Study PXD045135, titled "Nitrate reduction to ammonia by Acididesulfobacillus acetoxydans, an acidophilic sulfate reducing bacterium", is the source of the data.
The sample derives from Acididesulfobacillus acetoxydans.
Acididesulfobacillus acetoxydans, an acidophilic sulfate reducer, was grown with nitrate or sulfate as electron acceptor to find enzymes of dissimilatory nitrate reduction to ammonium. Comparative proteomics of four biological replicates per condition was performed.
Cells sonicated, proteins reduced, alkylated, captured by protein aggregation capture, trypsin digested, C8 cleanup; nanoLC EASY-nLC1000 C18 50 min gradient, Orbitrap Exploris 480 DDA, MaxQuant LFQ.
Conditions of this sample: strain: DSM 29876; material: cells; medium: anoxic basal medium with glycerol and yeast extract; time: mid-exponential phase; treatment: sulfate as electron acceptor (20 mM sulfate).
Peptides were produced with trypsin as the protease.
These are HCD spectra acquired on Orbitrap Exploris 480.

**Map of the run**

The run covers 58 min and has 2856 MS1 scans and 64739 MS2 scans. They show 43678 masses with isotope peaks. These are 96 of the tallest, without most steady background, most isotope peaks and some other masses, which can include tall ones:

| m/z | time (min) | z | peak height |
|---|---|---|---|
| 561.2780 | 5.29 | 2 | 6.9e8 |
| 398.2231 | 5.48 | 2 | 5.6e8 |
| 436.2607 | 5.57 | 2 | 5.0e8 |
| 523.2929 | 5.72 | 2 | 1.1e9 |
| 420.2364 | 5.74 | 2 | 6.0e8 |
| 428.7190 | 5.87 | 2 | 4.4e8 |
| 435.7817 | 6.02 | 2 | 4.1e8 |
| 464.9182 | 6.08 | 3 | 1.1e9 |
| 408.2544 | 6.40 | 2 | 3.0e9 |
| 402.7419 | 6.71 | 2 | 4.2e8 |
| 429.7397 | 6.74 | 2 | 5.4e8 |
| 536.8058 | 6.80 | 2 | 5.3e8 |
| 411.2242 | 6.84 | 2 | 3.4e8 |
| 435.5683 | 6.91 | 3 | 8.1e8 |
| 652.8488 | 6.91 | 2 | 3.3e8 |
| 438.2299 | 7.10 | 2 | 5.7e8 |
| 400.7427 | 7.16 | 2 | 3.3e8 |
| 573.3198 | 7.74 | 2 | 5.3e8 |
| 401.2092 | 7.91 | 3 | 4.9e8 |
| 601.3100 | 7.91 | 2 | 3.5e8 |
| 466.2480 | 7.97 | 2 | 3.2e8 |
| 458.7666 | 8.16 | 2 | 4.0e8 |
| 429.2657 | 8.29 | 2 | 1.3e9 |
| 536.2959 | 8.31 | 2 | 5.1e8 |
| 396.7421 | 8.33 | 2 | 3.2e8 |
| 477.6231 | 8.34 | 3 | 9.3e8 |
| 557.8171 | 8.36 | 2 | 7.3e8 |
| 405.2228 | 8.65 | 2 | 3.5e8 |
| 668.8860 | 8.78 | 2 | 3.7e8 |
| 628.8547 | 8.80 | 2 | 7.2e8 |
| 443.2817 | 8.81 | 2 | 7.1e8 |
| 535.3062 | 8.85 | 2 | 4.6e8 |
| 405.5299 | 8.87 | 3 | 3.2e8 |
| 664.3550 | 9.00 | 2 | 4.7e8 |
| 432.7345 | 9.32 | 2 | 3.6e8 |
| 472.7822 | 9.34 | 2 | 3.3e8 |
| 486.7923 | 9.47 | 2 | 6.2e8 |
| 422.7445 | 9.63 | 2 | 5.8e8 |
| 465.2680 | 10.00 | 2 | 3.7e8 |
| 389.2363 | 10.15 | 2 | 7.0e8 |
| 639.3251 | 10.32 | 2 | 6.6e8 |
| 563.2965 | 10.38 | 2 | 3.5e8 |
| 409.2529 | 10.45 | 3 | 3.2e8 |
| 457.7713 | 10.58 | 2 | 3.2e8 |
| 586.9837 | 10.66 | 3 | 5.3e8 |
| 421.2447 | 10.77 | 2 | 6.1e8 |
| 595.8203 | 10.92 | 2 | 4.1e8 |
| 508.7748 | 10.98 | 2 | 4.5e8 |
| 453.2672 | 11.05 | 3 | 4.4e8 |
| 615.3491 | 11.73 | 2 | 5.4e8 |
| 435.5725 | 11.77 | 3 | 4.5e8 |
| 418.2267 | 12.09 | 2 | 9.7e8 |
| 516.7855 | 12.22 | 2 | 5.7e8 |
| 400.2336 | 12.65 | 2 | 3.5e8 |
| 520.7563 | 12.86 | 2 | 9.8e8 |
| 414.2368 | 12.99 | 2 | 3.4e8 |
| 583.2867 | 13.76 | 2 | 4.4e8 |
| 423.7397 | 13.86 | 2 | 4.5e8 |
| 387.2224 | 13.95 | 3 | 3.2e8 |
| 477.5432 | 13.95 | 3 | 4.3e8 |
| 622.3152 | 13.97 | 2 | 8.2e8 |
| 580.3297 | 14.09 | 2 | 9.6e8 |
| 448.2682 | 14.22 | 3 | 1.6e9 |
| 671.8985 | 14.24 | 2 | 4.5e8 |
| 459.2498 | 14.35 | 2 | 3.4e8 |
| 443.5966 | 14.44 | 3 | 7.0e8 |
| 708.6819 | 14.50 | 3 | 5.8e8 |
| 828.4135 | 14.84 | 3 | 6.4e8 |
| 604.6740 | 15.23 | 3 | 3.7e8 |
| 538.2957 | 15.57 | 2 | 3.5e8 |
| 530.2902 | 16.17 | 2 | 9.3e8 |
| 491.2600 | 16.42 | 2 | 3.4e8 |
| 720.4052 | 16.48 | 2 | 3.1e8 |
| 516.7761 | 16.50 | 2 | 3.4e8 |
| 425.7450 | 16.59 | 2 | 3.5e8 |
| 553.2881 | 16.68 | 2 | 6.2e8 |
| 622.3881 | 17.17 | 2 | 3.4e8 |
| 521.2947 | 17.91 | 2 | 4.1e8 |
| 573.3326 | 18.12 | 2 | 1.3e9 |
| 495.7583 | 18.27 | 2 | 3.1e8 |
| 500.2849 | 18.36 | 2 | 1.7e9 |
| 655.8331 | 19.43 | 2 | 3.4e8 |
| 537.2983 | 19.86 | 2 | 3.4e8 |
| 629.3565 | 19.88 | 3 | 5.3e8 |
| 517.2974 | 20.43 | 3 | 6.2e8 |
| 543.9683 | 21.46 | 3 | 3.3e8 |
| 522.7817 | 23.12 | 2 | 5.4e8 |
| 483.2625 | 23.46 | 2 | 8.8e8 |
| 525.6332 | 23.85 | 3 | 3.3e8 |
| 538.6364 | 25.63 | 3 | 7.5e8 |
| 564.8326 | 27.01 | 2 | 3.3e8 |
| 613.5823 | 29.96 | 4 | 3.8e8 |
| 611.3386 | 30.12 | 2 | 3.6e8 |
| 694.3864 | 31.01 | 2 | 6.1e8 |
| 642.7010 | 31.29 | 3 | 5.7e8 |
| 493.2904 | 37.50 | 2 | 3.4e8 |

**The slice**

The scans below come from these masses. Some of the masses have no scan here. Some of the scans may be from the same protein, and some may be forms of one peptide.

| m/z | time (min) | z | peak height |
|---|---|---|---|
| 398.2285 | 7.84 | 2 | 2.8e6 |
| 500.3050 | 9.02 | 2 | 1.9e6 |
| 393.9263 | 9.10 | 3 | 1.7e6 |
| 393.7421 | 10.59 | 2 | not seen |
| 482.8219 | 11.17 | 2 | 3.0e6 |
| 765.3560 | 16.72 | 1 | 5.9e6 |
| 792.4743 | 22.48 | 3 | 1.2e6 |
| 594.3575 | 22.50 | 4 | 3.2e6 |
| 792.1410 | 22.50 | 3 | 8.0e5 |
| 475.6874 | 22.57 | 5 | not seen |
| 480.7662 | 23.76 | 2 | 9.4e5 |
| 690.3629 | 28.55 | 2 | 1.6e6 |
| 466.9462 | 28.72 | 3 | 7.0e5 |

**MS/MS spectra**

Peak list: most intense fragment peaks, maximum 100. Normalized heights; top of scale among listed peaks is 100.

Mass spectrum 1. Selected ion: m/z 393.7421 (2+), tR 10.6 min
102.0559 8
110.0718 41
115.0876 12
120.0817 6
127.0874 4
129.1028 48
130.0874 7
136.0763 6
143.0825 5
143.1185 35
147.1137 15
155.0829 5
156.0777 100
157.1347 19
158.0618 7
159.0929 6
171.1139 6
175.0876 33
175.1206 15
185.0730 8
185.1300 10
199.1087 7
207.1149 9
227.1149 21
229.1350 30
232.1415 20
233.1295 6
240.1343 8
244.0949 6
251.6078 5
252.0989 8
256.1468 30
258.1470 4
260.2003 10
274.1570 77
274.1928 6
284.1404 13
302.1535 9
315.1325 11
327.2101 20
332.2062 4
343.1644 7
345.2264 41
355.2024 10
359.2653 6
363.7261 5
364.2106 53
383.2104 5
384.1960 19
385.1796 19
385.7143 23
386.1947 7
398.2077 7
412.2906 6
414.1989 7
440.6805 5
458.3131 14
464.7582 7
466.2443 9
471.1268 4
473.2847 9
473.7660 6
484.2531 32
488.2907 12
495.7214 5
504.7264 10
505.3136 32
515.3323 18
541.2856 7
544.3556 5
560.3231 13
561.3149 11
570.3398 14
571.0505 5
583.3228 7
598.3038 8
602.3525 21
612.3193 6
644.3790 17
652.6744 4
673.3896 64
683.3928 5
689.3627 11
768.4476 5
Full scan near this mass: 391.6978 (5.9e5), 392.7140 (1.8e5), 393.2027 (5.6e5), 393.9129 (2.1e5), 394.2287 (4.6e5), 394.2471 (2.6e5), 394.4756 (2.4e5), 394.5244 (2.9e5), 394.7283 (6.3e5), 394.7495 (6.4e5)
Proposed sequence: IANEVLK (confidence 0.90)
From: 4-hydroxy-tetrahydrodipicolinate reductase (dapB, A0A8S0XA38)
Assignments:
| m/z | ion |
|---|---|
| 673.3896 | y(6) |
| 129.1028 | y(1)-H2O |
| 602.3525 | y(5) |
| 157.1347 | a(2) |
| 147.1137 | y(1) |
| 260.2003 | y(2) |
| 185.1300 | b(2) |
| 102.0559 | imm E |
| 130.0874 | y(1)-NH3 |
| 359.2653 | y(3) |

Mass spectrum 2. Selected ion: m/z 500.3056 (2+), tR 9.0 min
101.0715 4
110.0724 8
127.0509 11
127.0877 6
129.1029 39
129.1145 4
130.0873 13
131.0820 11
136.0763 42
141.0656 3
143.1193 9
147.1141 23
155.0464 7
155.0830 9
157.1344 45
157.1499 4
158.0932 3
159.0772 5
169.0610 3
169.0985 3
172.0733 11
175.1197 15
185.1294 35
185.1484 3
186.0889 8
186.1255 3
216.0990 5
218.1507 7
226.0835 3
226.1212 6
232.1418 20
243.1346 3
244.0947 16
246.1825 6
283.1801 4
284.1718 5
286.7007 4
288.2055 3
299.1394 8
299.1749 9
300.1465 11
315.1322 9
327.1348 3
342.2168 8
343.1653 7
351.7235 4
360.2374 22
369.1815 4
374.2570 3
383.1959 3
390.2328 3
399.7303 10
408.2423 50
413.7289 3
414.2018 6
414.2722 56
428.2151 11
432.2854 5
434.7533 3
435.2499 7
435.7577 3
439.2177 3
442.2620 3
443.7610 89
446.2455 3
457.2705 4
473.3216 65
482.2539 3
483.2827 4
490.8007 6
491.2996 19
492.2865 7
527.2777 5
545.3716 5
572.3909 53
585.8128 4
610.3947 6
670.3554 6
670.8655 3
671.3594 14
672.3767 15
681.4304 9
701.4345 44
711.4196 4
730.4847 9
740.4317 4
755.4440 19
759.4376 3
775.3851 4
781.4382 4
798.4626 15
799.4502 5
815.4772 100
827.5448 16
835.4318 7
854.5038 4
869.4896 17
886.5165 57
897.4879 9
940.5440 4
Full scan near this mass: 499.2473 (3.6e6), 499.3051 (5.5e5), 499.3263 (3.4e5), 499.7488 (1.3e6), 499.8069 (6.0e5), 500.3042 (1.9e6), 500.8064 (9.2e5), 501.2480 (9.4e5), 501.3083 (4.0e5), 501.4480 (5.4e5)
Relative to scan 1, the neutral mass is about 213.13 Da heavier. Shared peaks include that scan's b(2). Moved by the same mass: that scan's y(1) to 360.2374 (y(3) here), y(2) to 473.3216 (y(4) here), y(3) to 572.3909 (y(5) here), y(5) to 815.4772 (y(7) here), y(6) to 886.5165 (y(8) here).
Proposed sequence: IANEVLKGR (confidence 0.99)
From: 4-hydroxy-tetrahydrodipicolinate reductase (dapB, A0A8S0XA38)
Assignments:
| m/z | ion |
|---|---|
| 815.4772 | y(7) |
| 443.7610 | y(8)++ |
| 473.3216 | y(4) |
| 886.5165 | y(8) |
| 572.3909 | y(5) |
| 408.2423 | y(7)++ |
| 157.1344 | a(2) |
| 701.4345 | y(6) |
| 185.1294 | b(2) |
| 360.2374 | y(3) |
| 232.1418 | y(2) |
| 491.2996 | prec-H2O++ |
| 869.4896 | y(8)-NH3 |
| 244.0947 | int NE |
| 175.1197 | y(1) |
| 428.2151 | b(4) |
| 399.7303 | y(7)-NH3++ |
| 315.1322 | int ANE |
| 299.1749 | b(3) |
| 342.2168 | y(6)-H2O++ |
| 186.0889 | int AN |
| 435.2499 | y(8)-NH3++ |
| 343.1653 | int NEV |
| 414.2018 | int ANEV |
| 216.0990 | int NE-CO |
| 286.7007 | y(5)++ |
| 129.1145 | imm R |
| 186.1255 | int KG |
| 226.0835 | int NE-H2O |
| 158.0932 | y(1)-NH3 |
| 434.7533 | y(8)-H2O++ |

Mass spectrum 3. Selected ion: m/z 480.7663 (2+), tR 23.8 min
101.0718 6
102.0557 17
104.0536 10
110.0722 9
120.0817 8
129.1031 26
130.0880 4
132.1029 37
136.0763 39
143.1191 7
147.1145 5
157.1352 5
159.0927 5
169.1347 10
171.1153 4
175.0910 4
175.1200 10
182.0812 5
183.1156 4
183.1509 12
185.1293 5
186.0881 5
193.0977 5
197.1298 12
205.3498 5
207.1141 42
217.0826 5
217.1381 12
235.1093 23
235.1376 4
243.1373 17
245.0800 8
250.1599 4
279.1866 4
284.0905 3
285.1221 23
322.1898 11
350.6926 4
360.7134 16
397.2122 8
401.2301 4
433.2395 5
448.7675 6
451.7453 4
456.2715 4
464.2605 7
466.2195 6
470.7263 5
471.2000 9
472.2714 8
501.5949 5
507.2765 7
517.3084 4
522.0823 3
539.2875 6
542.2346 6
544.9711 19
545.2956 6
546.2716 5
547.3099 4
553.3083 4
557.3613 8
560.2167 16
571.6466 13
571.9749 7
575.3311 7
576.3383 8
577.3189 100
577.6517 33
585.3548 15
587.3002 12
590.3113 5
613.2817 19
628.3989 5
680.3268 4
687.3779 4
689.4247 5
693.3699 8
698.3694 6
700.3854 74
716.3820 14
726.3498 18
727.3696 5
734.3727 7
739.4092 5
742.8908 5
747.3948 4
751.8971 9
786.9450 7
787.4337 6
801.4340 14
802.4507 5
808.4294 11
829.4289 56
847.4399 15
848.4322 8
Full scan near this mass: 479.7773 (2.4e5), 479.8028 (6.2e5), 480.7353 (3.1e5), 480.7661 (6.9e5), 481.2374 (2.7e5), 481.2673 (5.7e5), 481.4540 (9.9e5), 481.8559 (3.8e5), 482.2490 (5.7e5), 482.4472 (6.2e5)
Proposed sequence: IMRAIDEL (confidence 0.99)
From: 1-acyl-sn-glycerol-3-phosphate acyltransferase (DEACI_2599, A0A8S0VXL7)
Assignments:
| m/z | ion |
|---|---|
| 700.3854 | b(6) |
| 829.4289 | b(7) |
| 132.1029 | y(1) |
| 243.1373 | y(2)-H2O |
| 102.0557 | imm E |
| 847.4399 | y(7) |
| 585.3548 | b(5) |
| 801.4340 | a(7) |
| 716.3820 | y(6) |
| 217.1381 | a(2) |
| 104.0536 | imm M |
| 472.2714 | b(4) |
| 557.3613 | a(5) |
| 698.3694 | y(6)-H2O |
| 350.6926 | b(6)++ |
| 401.2301 | b(3) |

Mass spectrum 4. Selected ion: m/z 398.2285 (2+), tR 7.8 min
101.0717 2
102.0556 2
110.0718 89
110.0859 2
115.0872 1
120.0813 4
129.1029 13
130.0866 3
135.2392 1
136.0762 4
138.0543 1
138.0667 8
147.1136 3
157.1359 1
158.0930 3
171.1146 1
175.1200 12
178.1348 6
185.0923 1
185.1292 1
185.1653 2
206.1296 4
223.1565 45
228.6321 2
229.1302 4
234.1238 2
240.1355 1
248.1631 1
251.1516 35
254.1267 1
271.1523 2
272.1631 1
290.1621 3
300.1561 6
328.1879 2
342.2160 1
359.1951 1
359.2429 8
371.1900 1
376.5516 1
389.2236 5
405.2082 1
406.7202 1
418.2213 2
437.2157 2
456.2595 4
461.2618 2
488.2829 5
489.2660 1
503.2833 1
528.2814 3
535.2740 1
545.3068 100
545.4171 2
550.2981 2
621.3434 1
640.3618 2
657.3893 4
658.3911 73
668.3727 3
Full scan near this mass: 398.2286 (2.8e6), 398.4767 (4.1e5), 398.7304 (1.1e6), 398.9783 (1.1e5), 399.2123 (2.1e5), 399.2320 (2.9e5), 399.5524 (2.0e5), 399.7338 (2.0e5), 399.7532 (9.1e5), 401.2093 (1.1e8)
Proposed sequence: HLGEIAR (confidence 0.99)
From: HAD super (Sub IA) hydrolase, TIGR02254 (DEACI_1398, A0A8S0X4T5)
Assignments:
| m/z | ion |
|---|---|
| 545.3068 | y(5) |
| 110.0718 | imm H |
| 658.3911 | y(6) |
| 223.1565 | a(2) |
| 251.1516 | b(2) |
| 175.1200 | y(1) |
| 359.2429 | y(3) |
| 300.1561 | int LGE |
| 488.2829 | y(4) |
| 389.2236 | prec-H2O++ |
| 229.1302 | y(2)-NH3 |
| 528.2814 | y(5)-NH3 |
| 290.1621 | b(3)-H2O |
| 158.0930 | y(1)-NH3 |
| 550.2981 | b(5) |
| 437.2157 | b(4) |
| 102.0556 | imm E |
| 621.3434 | b(6) |
| 185.1292 | int IA |
| 342.2160 | y(3)-NH3 |
| 157.1359 | int IA-CO |
| 171.1146 | int LG |

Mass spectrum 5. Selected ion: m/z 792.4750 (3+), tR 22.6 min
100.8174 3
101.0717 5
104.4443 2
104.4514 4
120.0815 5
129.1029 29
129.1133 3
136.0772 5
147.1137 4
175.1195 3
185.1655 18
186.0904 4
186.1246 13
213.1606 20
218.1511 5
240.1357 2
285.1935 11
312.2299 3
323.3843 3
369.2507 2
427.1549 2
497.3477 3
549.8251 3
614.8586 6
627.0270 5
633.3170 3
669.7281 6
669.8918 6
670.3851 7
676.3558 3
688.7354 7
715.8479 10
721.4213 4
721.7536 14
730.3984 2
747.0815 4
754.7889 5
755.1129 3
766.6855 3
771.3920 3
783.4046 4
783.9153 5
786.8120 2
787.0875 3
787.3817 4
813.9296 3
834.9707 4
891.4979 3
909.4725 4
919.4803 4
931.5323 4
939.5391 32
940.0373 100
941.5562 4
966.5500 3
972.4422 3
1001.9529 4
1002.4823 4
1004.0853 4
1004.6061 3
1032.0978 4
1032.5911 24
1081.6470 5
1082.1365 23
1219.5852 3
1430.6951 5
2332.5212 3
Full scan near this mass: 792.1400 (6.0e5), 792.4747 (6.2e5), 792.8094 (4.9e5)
Proposed sequence: LVVGKPLTLDQLKAPEGVAN[Deamidated]RR (confidence 0.40); alternatively LVVGKPLTLDQ[Deamidated]LKAPEGVANRR (confidence 0.35)
From: 1-acyl-sn-glycerol-3-phosphate acyltransferase (DEACI_2599, A0A8S0VXL7), if the peptide is right
Assignments (best match):
| m/z | ion |
|---|---|
| 940.0373 | y(17)++ |
| 1032.5911 | y(19)++ |
| 1082.1365 | y(20)++ |
| 213.1606 | b(2) |
| 185.1655 | a(2) |
| 721.7536 | y(20)+++ |
| 186.1246 | int GK |
| 285.1935 | int VGK |
| 670.3851 | y(12)++ |
| 101.0717 | imm Q |
| 931.5323 | y(17)-NH3++ |
| 1004.0853 | y(18)++ |
| 834.9707 | y(15)++ |
| 129.1133 | imm R |
| 497.3477 | b(5) |
| 891.4979 | y(16)++ |
| 312.2299 | b(3) |
| 175.1195 | y(1) |
| 369.2507 | b(4) |

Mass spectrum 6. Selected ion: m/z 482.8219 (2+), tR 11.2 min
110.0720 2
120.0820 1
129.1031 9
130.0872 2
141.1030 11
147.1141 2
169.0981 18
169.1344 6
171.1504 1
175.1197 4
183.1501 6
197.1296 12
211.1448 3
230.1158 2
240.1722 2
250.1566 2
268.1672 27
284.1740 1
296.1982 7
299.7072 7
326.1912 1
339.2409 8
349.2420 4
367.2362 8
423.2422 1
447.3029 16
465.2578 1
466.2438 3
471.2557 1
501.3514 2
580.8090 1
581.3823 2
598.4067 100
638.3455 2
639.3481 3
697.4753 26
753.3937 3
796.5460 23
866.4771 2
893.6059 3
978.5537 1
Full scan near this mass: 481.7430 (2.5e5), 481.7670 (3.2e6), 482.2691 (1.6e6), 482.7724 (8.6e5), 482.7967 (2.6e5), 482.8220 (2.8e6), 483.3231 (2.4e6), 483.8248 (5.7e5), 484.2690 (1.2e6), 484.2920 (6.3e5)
Proposed sequence: APVVPVKVR (confidence 0.99)
From: 1-acyl-sn-glycerol-3-phosphate acyltransferase (DEACI_2599, A0A8S0VXL7)
Assignments:
| m/z | ion |
|---|---|
| 598.4067 | y(5) |
| 268.1672 | b(3) |
| 697.4753 | y(6) |
| 796.5460 | y(7) |
| 169.0981 | b(2) |
| 447.3029 | y(8)++ |
| 197.1296 | int PV |
| 141.1030 | a(2) |
| 339.2409 | a(4) |
| 367.2362 | b(4) |
| 299.7072 | y(5)++ |
| 296.1982 | int PVV |
| 169.1344 | int PV-CO |
| 175.1197 | y(1) |
| 349.2420 | y(6)++ |
| 893.6059 | y(8) |
| 250.1566 | b(3)-H2O |
| 501.3514 | y(4) |
| 240.1722 | a(3) |
| 581.3823 | y(5)-NH3 |

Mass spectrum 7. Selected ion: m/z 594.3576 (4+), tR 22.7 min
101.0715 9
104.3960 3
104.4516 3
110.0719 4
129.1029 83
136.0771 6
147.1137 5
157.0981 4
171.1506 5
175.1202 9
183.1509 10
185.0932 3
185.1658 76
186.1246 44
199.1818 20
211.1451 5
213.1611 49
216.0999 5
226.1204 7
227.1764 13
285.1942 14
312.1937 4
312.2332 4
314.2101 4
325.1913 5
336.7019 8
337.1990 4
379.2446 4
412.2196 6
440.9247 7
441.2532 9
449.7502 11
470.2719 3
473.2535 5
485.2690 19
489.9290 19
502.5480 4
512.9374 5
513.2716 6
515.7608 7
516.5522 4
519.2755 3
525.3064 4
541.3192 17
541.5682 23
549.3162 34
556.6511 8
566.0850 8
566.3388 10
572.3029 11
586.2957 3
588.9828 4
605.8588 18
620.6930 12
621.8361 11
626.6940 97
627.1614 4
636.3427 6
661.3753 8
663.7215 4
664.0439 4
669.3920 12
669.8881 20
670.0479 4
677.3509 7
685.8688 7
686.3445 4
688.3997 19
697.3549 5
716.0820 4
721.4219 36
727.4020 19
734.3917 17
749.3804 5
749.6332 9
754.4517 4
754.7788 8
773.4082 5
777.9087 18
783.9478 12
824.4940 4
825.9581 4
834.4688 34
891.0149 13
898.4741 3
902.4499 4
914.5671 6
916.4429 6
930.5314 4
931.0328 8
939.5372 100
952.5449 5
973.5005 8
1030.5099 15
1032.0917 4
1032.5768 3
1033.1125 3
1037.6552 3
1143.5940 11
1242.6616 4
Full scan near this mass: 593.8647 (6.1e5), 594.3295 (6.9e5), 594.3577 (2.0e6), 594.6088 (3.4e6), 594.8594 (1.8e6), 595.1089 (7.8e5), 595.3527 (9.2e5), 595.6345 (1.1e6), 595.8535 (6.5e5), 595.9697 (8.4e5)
Proposed sequence: LVVGKPLTLDQLKAPEGVANRR (confidence 0.99)
From: 1-acyl-sn-glycerol-3-phosphate acyltransferase (DEACI_2599, A0A8S0VXL7)
Assignments:
| m/z | ion |
|---|---|
| 939.5372 | y(17)++ |
| 626.6940 | y(17)+++ |
| 129.1029 | int VG-CO |
| 185.1658 | a(2) |
| 213.1611 | b(2) |
| 186.1246 | int GK |
| 721.4219 | y(20)+++ |
| 834.4688 | y(15)++ |
| 549.3162 | y(10)++ |
| 541.5682 | y(20)++++ M+1 |
| 669.8881 | y(12)++ |
| 485.2690 | y(9)++ |
| 727.4020 | y(13)++ |
| 688.3997 | y(19)+++ |
| 605.8588 | y(11)++ |
| 541.3192 | y(20)++++ |
| 285.1942 | int VGK |
| 891.0149 | y(16)++ |
| 783.9478 | y(14)++ |
| 669.3920 | y(18)+++ |
| 449.7502 | y(8)++ |
| 183.1509 | int PL-CO |
| 566.3388 | y(21)++++ M+1 |
| 175.1202 | y(1) |
| 101.0715 | imm Q |
| 336.7019 | y(6)++ |
| 931.0328 | y(17)-NH3++ |
| 566.0850 | y(21)++++ |
| 556.6511 | y(15)+++ |
| 661.3753 | y(12)-NH3++ |
| 211.1451 | int PL |
| 312.1937 | int PLT |
| 1032.0917 | y(19)++ |
| 516.5522 | y(19)++++ |
| 157.0981 | int VG |
| 754.4517 | y(21)+++ |
| 930.5314 | y(17)-H2O++ |
| 825.9581 | y(15)-NH3++ |
| 312.2332 | b(3) |
Likely also present: ILSPQVLGAEHYQVAR (3+, m/z 594.33): b(2) 227.1764, b(3) 314.2101, y(6) 773.4082, y(7) 902.4499, y(9) 1030.5099, y(10) 1143.5940, y(11) 1242.6616

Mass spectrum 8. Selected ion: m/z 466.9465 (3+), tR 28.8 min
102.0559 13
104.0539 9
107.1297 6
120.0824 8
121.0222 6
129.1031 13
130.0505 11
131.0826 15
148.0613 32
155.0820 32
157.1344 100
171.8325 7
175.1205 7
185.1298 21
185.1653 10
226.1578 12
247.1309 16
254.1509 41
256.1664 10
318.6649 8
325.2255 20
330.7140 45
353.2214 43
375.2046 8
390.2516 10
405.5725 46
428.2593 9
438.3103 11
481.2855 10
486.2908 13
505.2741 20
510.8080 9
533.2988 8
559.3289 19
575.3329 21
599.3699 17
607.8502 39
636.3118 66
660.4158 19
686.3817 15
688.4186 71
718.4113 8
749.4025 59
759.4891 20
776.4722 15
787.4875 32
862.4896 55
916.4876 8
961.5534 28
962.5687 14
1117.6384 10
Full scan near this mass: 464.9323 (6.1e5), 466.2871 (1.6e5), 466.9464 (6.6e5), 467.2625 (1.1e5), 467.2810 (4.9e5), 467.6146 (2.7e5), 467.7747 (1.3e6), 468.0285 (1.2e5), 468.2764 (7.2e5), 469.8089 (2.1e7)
Proposed sequence: ALPGVVLIMDRSK (confidence 0.99)
From: 1-acyl-sn-glycerol-3-phosphate acyltransferase (DEACI_2599, A0A8S0VXL7)
Assignments:
| m/z | ion |
|---|---|
| 157.1344 | a(2) |
| 636.3118 | y(5) |
| 749.4025 | y(6) |
| 862.4896 | y(7) |
| 405.5725 | y(11)+++ |
| 353.2214 | int PGVV |
| 254.1509 | int PGV |
| 607.8502 | y(11)++ |
| 155.0820 | int PG |
| 961.5534 | y(8) |
| 185.1298 | b(2) |
| 505.2741 | y(4) |
| 559.3289 | y(10)++ |
| 129.1031 | y(1)-H2O |
| 256.1664 | int GVV |
| 1117.6384 | y(10) |
| 390.2516 | y(3) |
| 481.2855 | y(8)++ |
| 104.0539 | imm M |
| 375.2046 | y(6)++ |
| 318.6649 | y(5)++ |

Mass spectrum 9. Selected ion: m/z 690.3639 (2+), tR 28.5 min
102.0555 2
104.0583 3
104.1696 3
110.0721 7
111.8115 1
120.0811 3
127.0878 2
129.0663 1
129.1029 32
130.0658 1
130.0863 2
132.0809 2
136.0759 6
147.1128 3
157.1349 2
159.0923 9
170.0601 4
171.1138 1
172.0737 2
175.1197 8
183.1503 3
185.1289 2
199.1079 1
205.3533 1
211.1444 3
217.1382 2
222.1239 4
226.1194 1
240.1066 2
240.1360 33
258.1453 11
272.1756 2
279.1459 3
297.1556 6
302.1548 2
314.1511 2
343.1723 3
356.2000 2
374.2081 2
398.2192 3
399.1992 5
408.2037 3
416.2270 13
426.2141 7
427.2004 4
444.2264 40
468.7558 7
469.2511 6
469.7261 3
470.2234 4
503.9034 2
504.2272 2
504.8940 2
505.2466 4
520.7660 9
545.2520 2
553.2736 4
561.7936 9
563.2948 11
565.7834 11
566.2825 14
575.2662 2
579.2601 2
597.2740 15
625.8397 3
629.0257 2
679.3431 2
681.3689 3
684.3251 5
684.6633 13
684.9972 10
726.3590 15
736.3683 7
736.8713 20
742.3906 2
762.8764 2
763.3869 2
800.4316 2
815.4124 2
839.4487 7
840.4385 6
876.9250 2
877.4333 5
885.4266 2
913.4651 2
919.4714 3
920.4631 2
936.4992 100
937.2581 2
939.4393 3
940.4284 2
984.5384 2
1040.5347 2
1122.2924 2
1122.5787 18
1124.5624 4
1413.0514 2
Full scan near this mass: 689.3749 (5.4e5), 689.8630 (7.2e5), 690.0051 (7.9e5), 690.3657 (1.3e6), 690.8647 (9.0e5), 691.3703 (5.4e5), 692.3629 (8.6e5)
Proposed sequence: EKWPLYFPGSR (confidence 0.99)
From: C-terminal-processing peptidase S41A (DEACI_0225, A0A8S0W684)
Assignments:
| m/z | ion |
|---|---|
| 936.4992 | y(8) |
| 444.2264 | b(3) |
| 240.1360 | b(2)-H2O |
| 1122.5787 | y(9) |
| 726.3590 | y(6) |
| 416.2270 | y(4) |
| 258.1453 | b(2) |
| 563.2948 | y(5) |
| 561.7936 | y(9)++ |
| 159.0923 | imm W |
| 175.1197 | y(1) |
| 839.4487 | y(7) |
| 426.2141 | b(3)-H2O |
| 468.7558 | y(8)++ |
| 136.0759 | imm Y |
| 399.1992 | y(4)-NH3 |
| 553.2736 | y(9)-NH3++ |
| 427.2004 | b(3)-NH3 |
| 919.4714 | y(8)-NH3 |
| 625.8397 | y(10)++ |
| 120.0811 | imm F |
| 211.1444 | int PL |
| 183.1503 | int PL-CO |
| 398.2192 | y(4)-H2O |
| 374.2081 | int PLY |
| 102.0555 | a(1) |

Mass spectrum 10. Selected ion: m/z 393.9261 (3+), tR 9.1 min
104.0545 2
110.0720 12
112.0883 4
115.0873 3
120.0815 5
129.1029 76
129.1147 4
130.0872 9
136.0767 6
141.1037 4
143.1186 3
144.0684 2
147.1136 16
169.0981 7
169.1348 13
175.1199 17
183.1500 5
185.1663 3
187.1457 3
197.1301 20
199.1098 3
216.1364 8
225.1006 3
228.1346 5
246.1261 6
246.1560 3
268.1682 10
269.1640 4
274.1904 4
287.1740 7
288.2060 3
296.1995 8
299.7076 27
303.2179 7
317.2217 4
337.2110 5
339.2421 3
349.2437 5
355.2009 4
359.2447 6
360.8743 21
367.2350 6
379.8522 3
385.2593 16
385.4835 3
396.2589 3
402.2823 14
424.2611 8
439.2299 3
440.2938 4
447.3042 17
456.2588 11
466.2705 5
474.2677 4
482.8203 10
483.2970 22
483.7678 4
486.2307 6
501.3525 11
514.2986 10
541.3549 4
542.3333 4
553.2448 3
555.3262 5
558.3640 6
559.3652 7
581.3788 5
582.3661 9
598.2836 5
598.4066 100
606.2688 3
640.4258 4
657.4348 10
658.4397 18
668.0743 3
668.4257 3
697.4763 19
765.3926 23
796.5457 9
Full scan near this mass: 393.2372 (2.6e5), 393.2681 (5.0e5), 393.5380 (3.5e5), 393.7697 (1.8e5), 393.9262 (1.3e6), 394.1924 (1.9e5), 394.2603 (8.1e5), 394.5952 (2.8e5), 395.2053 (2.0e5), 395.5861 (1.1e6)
Compared with scan 6, the neutral mass is about 215.13 Da heavier. Recurring here: scan 6's y(1), y(4), y(5), y(5)++, y(6), y(6)++, y(7) and y(8)++. Moved by the same mass: that scan's b(3) to 483.2970 (b(5) here), b(4) to 582.3661 (b(6) here).
Proposed sequence: SKAPVVPVKVR (confidence 0.99)
From: 1-acyl-sn-glycerol-3-phosphate acyltransferase (DEACI_2599, A0A8S0VXL7)
Assignments:
| m/z | ion |
|---|---|
| 598.4066 | y(5) |
| 299.7076 | y(5)++ |
| 483.2970 | b(5) |
| 197.1301 | int PV |
| 697.4763 | y(6) |
| 175.1199 | y(1) |
| 447.3042 | y(8)++ |
| 385.2593 | y(3)-NH3 |
| 402.2823 | y(3) |
| 169.1348 | int PV-CO |
| 501.3525 | y(4) |
| 268.1682 | int APV |
| 482.8203 | y(9)++ |
| 582.3661 | b(6) |
| 796.5457 | y(7) |
| 216.1364 | b(2) |
| 296.1995 | int PVV |
| 169.0981 | int AP |
| 287.1740 | b(3) |
| 367.2350 | int APVV |
| 581.3788 | y(5)-NH3 |
| 349.2437 | y(6)++ |
| 466.2705 | b(5)-NH3 |
| 274.1904 | y(2) |
| 129.1147 | imm R |
| 141.1037 | int AP-CO |
| 269.1640 | b(3)-H2O |
| 112.0883 | imm R-NH3 |
| 199.1098 | b(2)-NH3 |

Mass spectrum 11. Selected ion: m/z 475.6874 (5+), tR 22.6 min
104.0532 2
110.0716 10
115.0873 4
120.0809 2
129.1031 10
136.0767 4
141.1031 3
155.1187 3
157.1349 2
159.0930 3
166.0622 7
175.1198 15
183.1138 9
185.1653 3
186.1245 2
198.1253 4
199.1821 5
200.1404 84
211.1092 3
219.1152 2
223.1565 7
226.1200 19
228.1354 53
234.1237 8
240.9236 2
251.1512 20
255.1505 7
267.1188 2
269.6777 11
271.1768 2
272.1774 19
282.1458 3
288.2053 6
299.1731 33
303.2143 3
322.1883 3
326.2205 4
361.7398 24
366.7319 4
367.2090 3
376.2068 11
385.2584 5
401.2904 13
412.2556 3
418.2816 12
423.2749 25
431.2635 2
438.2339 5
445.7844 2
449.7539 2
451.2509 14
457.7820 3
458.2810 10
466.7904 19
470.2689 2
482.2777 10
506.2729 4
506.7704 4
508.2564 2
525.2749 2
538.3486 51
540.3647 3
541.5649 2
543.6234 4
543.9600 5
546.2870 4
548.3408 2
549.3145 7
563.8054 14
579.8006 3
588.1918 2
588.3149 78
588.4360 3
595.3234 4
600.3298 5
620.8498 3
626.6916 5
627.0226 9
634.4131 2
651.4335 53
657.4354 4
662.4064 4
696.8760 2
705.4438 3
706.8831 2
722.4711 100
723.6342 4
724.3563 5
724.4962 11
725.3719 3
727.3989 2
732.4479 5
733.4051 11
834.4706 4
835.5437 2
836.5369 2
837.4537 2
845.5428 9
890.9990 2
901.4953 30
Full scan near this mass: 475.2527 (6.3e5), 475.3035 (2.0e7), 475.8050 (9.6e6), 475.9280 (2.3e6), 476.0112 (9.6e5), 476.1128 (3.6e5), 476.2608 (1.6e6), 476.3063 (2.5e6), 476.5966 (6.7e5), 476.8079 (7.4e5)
The same neutral mass as scan 7, at another charge and at about the same time. Shared peaks include scan 7's y(1), y(10)++, y(13)++, y(15)++ and y(17)+++.
Proposed sequence: LVVGKPLTLDQLKAPEGVANRR (confidence 0.90)
From: 1-acyl-sn-glycerol-3-phosphate acyltransferase (DEACI_2599, A0A8S0VXL7)
Assignments:
| m/z | ion |
|---|---|
| 175.1198 | y(1) |
| 627.0226 | y(17)+++ M+1 |
| 549.3145 | y(10)++ |
| 626.6916 | y(17)+++ |
| 834.4706 | y(15)++ |
| 185.1653 | a(2) |
| 727.3989 | y(13)++ |
Likely also present: NLALHLLR (2+, m/z 475.30): b(2) 228.1354, y(2) 288.2053, b(3) 299.1731, y(3) 401.2904, b(4) 412.2556, y(4) 538.3486, y(5) 651.4335, y(6) 722.4711

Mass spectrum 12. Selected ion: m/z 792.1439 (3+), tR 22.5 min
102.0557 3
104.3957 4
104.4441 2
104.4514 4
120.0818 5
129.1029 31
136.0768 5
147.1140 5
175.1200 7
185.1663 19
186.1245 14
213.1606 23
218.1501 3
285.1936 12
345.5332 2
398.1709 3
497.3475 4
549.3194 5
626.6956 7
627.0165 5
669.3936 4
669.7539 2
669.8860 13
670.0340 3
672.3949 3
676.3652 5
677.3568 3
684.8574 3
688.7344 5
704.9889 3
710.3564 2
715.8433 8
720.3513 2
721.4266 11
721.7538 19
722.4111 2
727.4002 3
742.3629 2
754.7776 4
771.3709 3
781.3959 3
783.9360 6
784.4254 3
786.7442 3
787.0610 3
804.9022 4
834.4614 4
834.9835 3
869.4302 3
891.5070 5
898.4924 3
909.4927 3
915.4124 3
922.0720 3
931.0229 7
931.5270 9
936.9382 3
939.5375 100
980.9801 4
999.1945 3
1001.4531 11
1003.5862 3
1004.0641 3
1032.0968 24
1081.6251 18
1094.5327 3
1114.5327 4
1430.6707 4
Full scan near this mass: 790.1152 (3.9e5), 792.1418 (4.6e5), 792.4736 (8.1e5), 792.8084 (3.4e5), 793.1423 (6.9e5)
The same neutral mass as scan 7, in a different charge state and at about the same time. Shared peaks include that scan's y(10)++, y(12)++, y(13)++, y(14)++, y(15)++, y(17)++, y(19)++ and y(20)+++.
Proposed sequence: LVVGKPLTLDQLKAPEGVANRR (confidence 0.99)
From: 1-acyl-sn-glycerol-3-phosphate acyltransferase (DEACI_2599, A0A8S0VXL7)
Assignments:
| m/z | ion |
|---|---|
| 939.5375 | y(17)++ |
| 1032.0968 | y(19)++ |
| 213.1606 | b(2) |
| 185.1663 | a(2) |
| 1081.6251 | y(20)++ |
| 186.1245 | int GK |
| 669.8860 | y(12)++ |
| 285.1936 | int VGK |
| 721.4266 | y(20)+++ |
| 931.5270 | y(17)-NH3++ M+1 |
| 175.1200 | y(1) |
| 931.0229 | y(17)-NH3++ |
| 783.9360 | y(14)++ |
| 549.3194 | y(10)++ |
| 834.4614 | y(15)++ |
| 497.3475 | b(5) |
| 1003.5862 | y(18)++ |
| 727.4002 | y(13)++ |
| 102.0557 | imm E |
| 898.4924 | y(8) |
| 672.3949 | y(6) |

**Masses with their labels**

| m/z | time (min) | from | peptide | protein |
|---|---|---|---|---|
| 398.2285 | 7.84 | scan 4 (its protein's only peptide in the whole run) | HLGEIAR | HAD super (Sub IA) hydrolase, TIGR02254 (A0A8S0X4T5) (rests on one peptide) |
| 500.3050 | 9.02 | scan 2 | IANEVLKGR | dapB |
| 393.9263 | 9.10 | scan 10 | SKAPVVPVKVR | 1-acyl-sn-glycerol-3-phosphate acyltransferase (A0A8S0VXL7) |
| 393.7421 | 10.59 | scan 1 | IANEVLK | dapB |
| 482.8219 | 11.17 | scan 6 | APVVPVKVR | 1-acyl-sn-glycerol-3-phosphate acyltransferase (A0A8S0VXL7) |
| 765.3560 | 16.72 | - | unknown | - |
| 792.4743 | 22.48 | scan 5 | LVVGKPLTLDQLKAPEGVAN[Deamidated]RR (only a guess) | 1-acyl-sn-glycerol-3-phosphate acyltransferase (A0A8S0VXL7), if the peptide is right |
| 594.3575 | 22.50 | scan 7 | LVVGKPLTLDQLKAPEGVANRR | 1-acyl-sn-glycerol-3-phosphate acyltransferase (A0A8S0VXL7) |
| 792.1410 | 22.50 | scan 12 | LVVGKPLTLDQLKAPEGVANRR | 1-acyl-sn-glycerol-3-phosphate acyltransferase (A0A8S0VXL7) |
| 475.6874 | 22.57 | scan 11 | LVVGKPLTLDQLKAPEGVANRR | 1-acyl-sn-glycerol-3-phosphate acyltransferase (A0A8S0VXL7) |
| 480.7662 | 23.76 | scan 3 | IMRAIDEL | 1-acyl-sn-glycerol-3-phosphate acyltransferase (A0A8S0VXL7) |
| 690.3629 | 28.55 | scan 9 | EKWPLYFPGSR | C-terminal-processing peptidase S41A (A0A8S0W684) |
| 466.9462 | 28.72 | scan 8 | ALPGVVLIMDRSK | 1-acyl-sn-glycerol-3-phosphate acyltransferase (A0A8S0VXL7) |

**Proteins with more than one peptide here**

- Scans 1 and 2: 2 peptides of 4-hydroxy-tetrahydrodipicolinate reductase (dapB, A0A8S0XA38). These scans cover residues 174-182 of its 295 residues.
- Scans 3, 6, 7, 8, 10, 11 and 12: 5 peptides of 1-acyl-sn-glycerol-3-phosphate acyltransferase (DEACI_2599, A0A8S0VXL7). These scans cover residues 123-144, 159-180 and 187-194 of its 194 residues. Scan 5 may belong here too.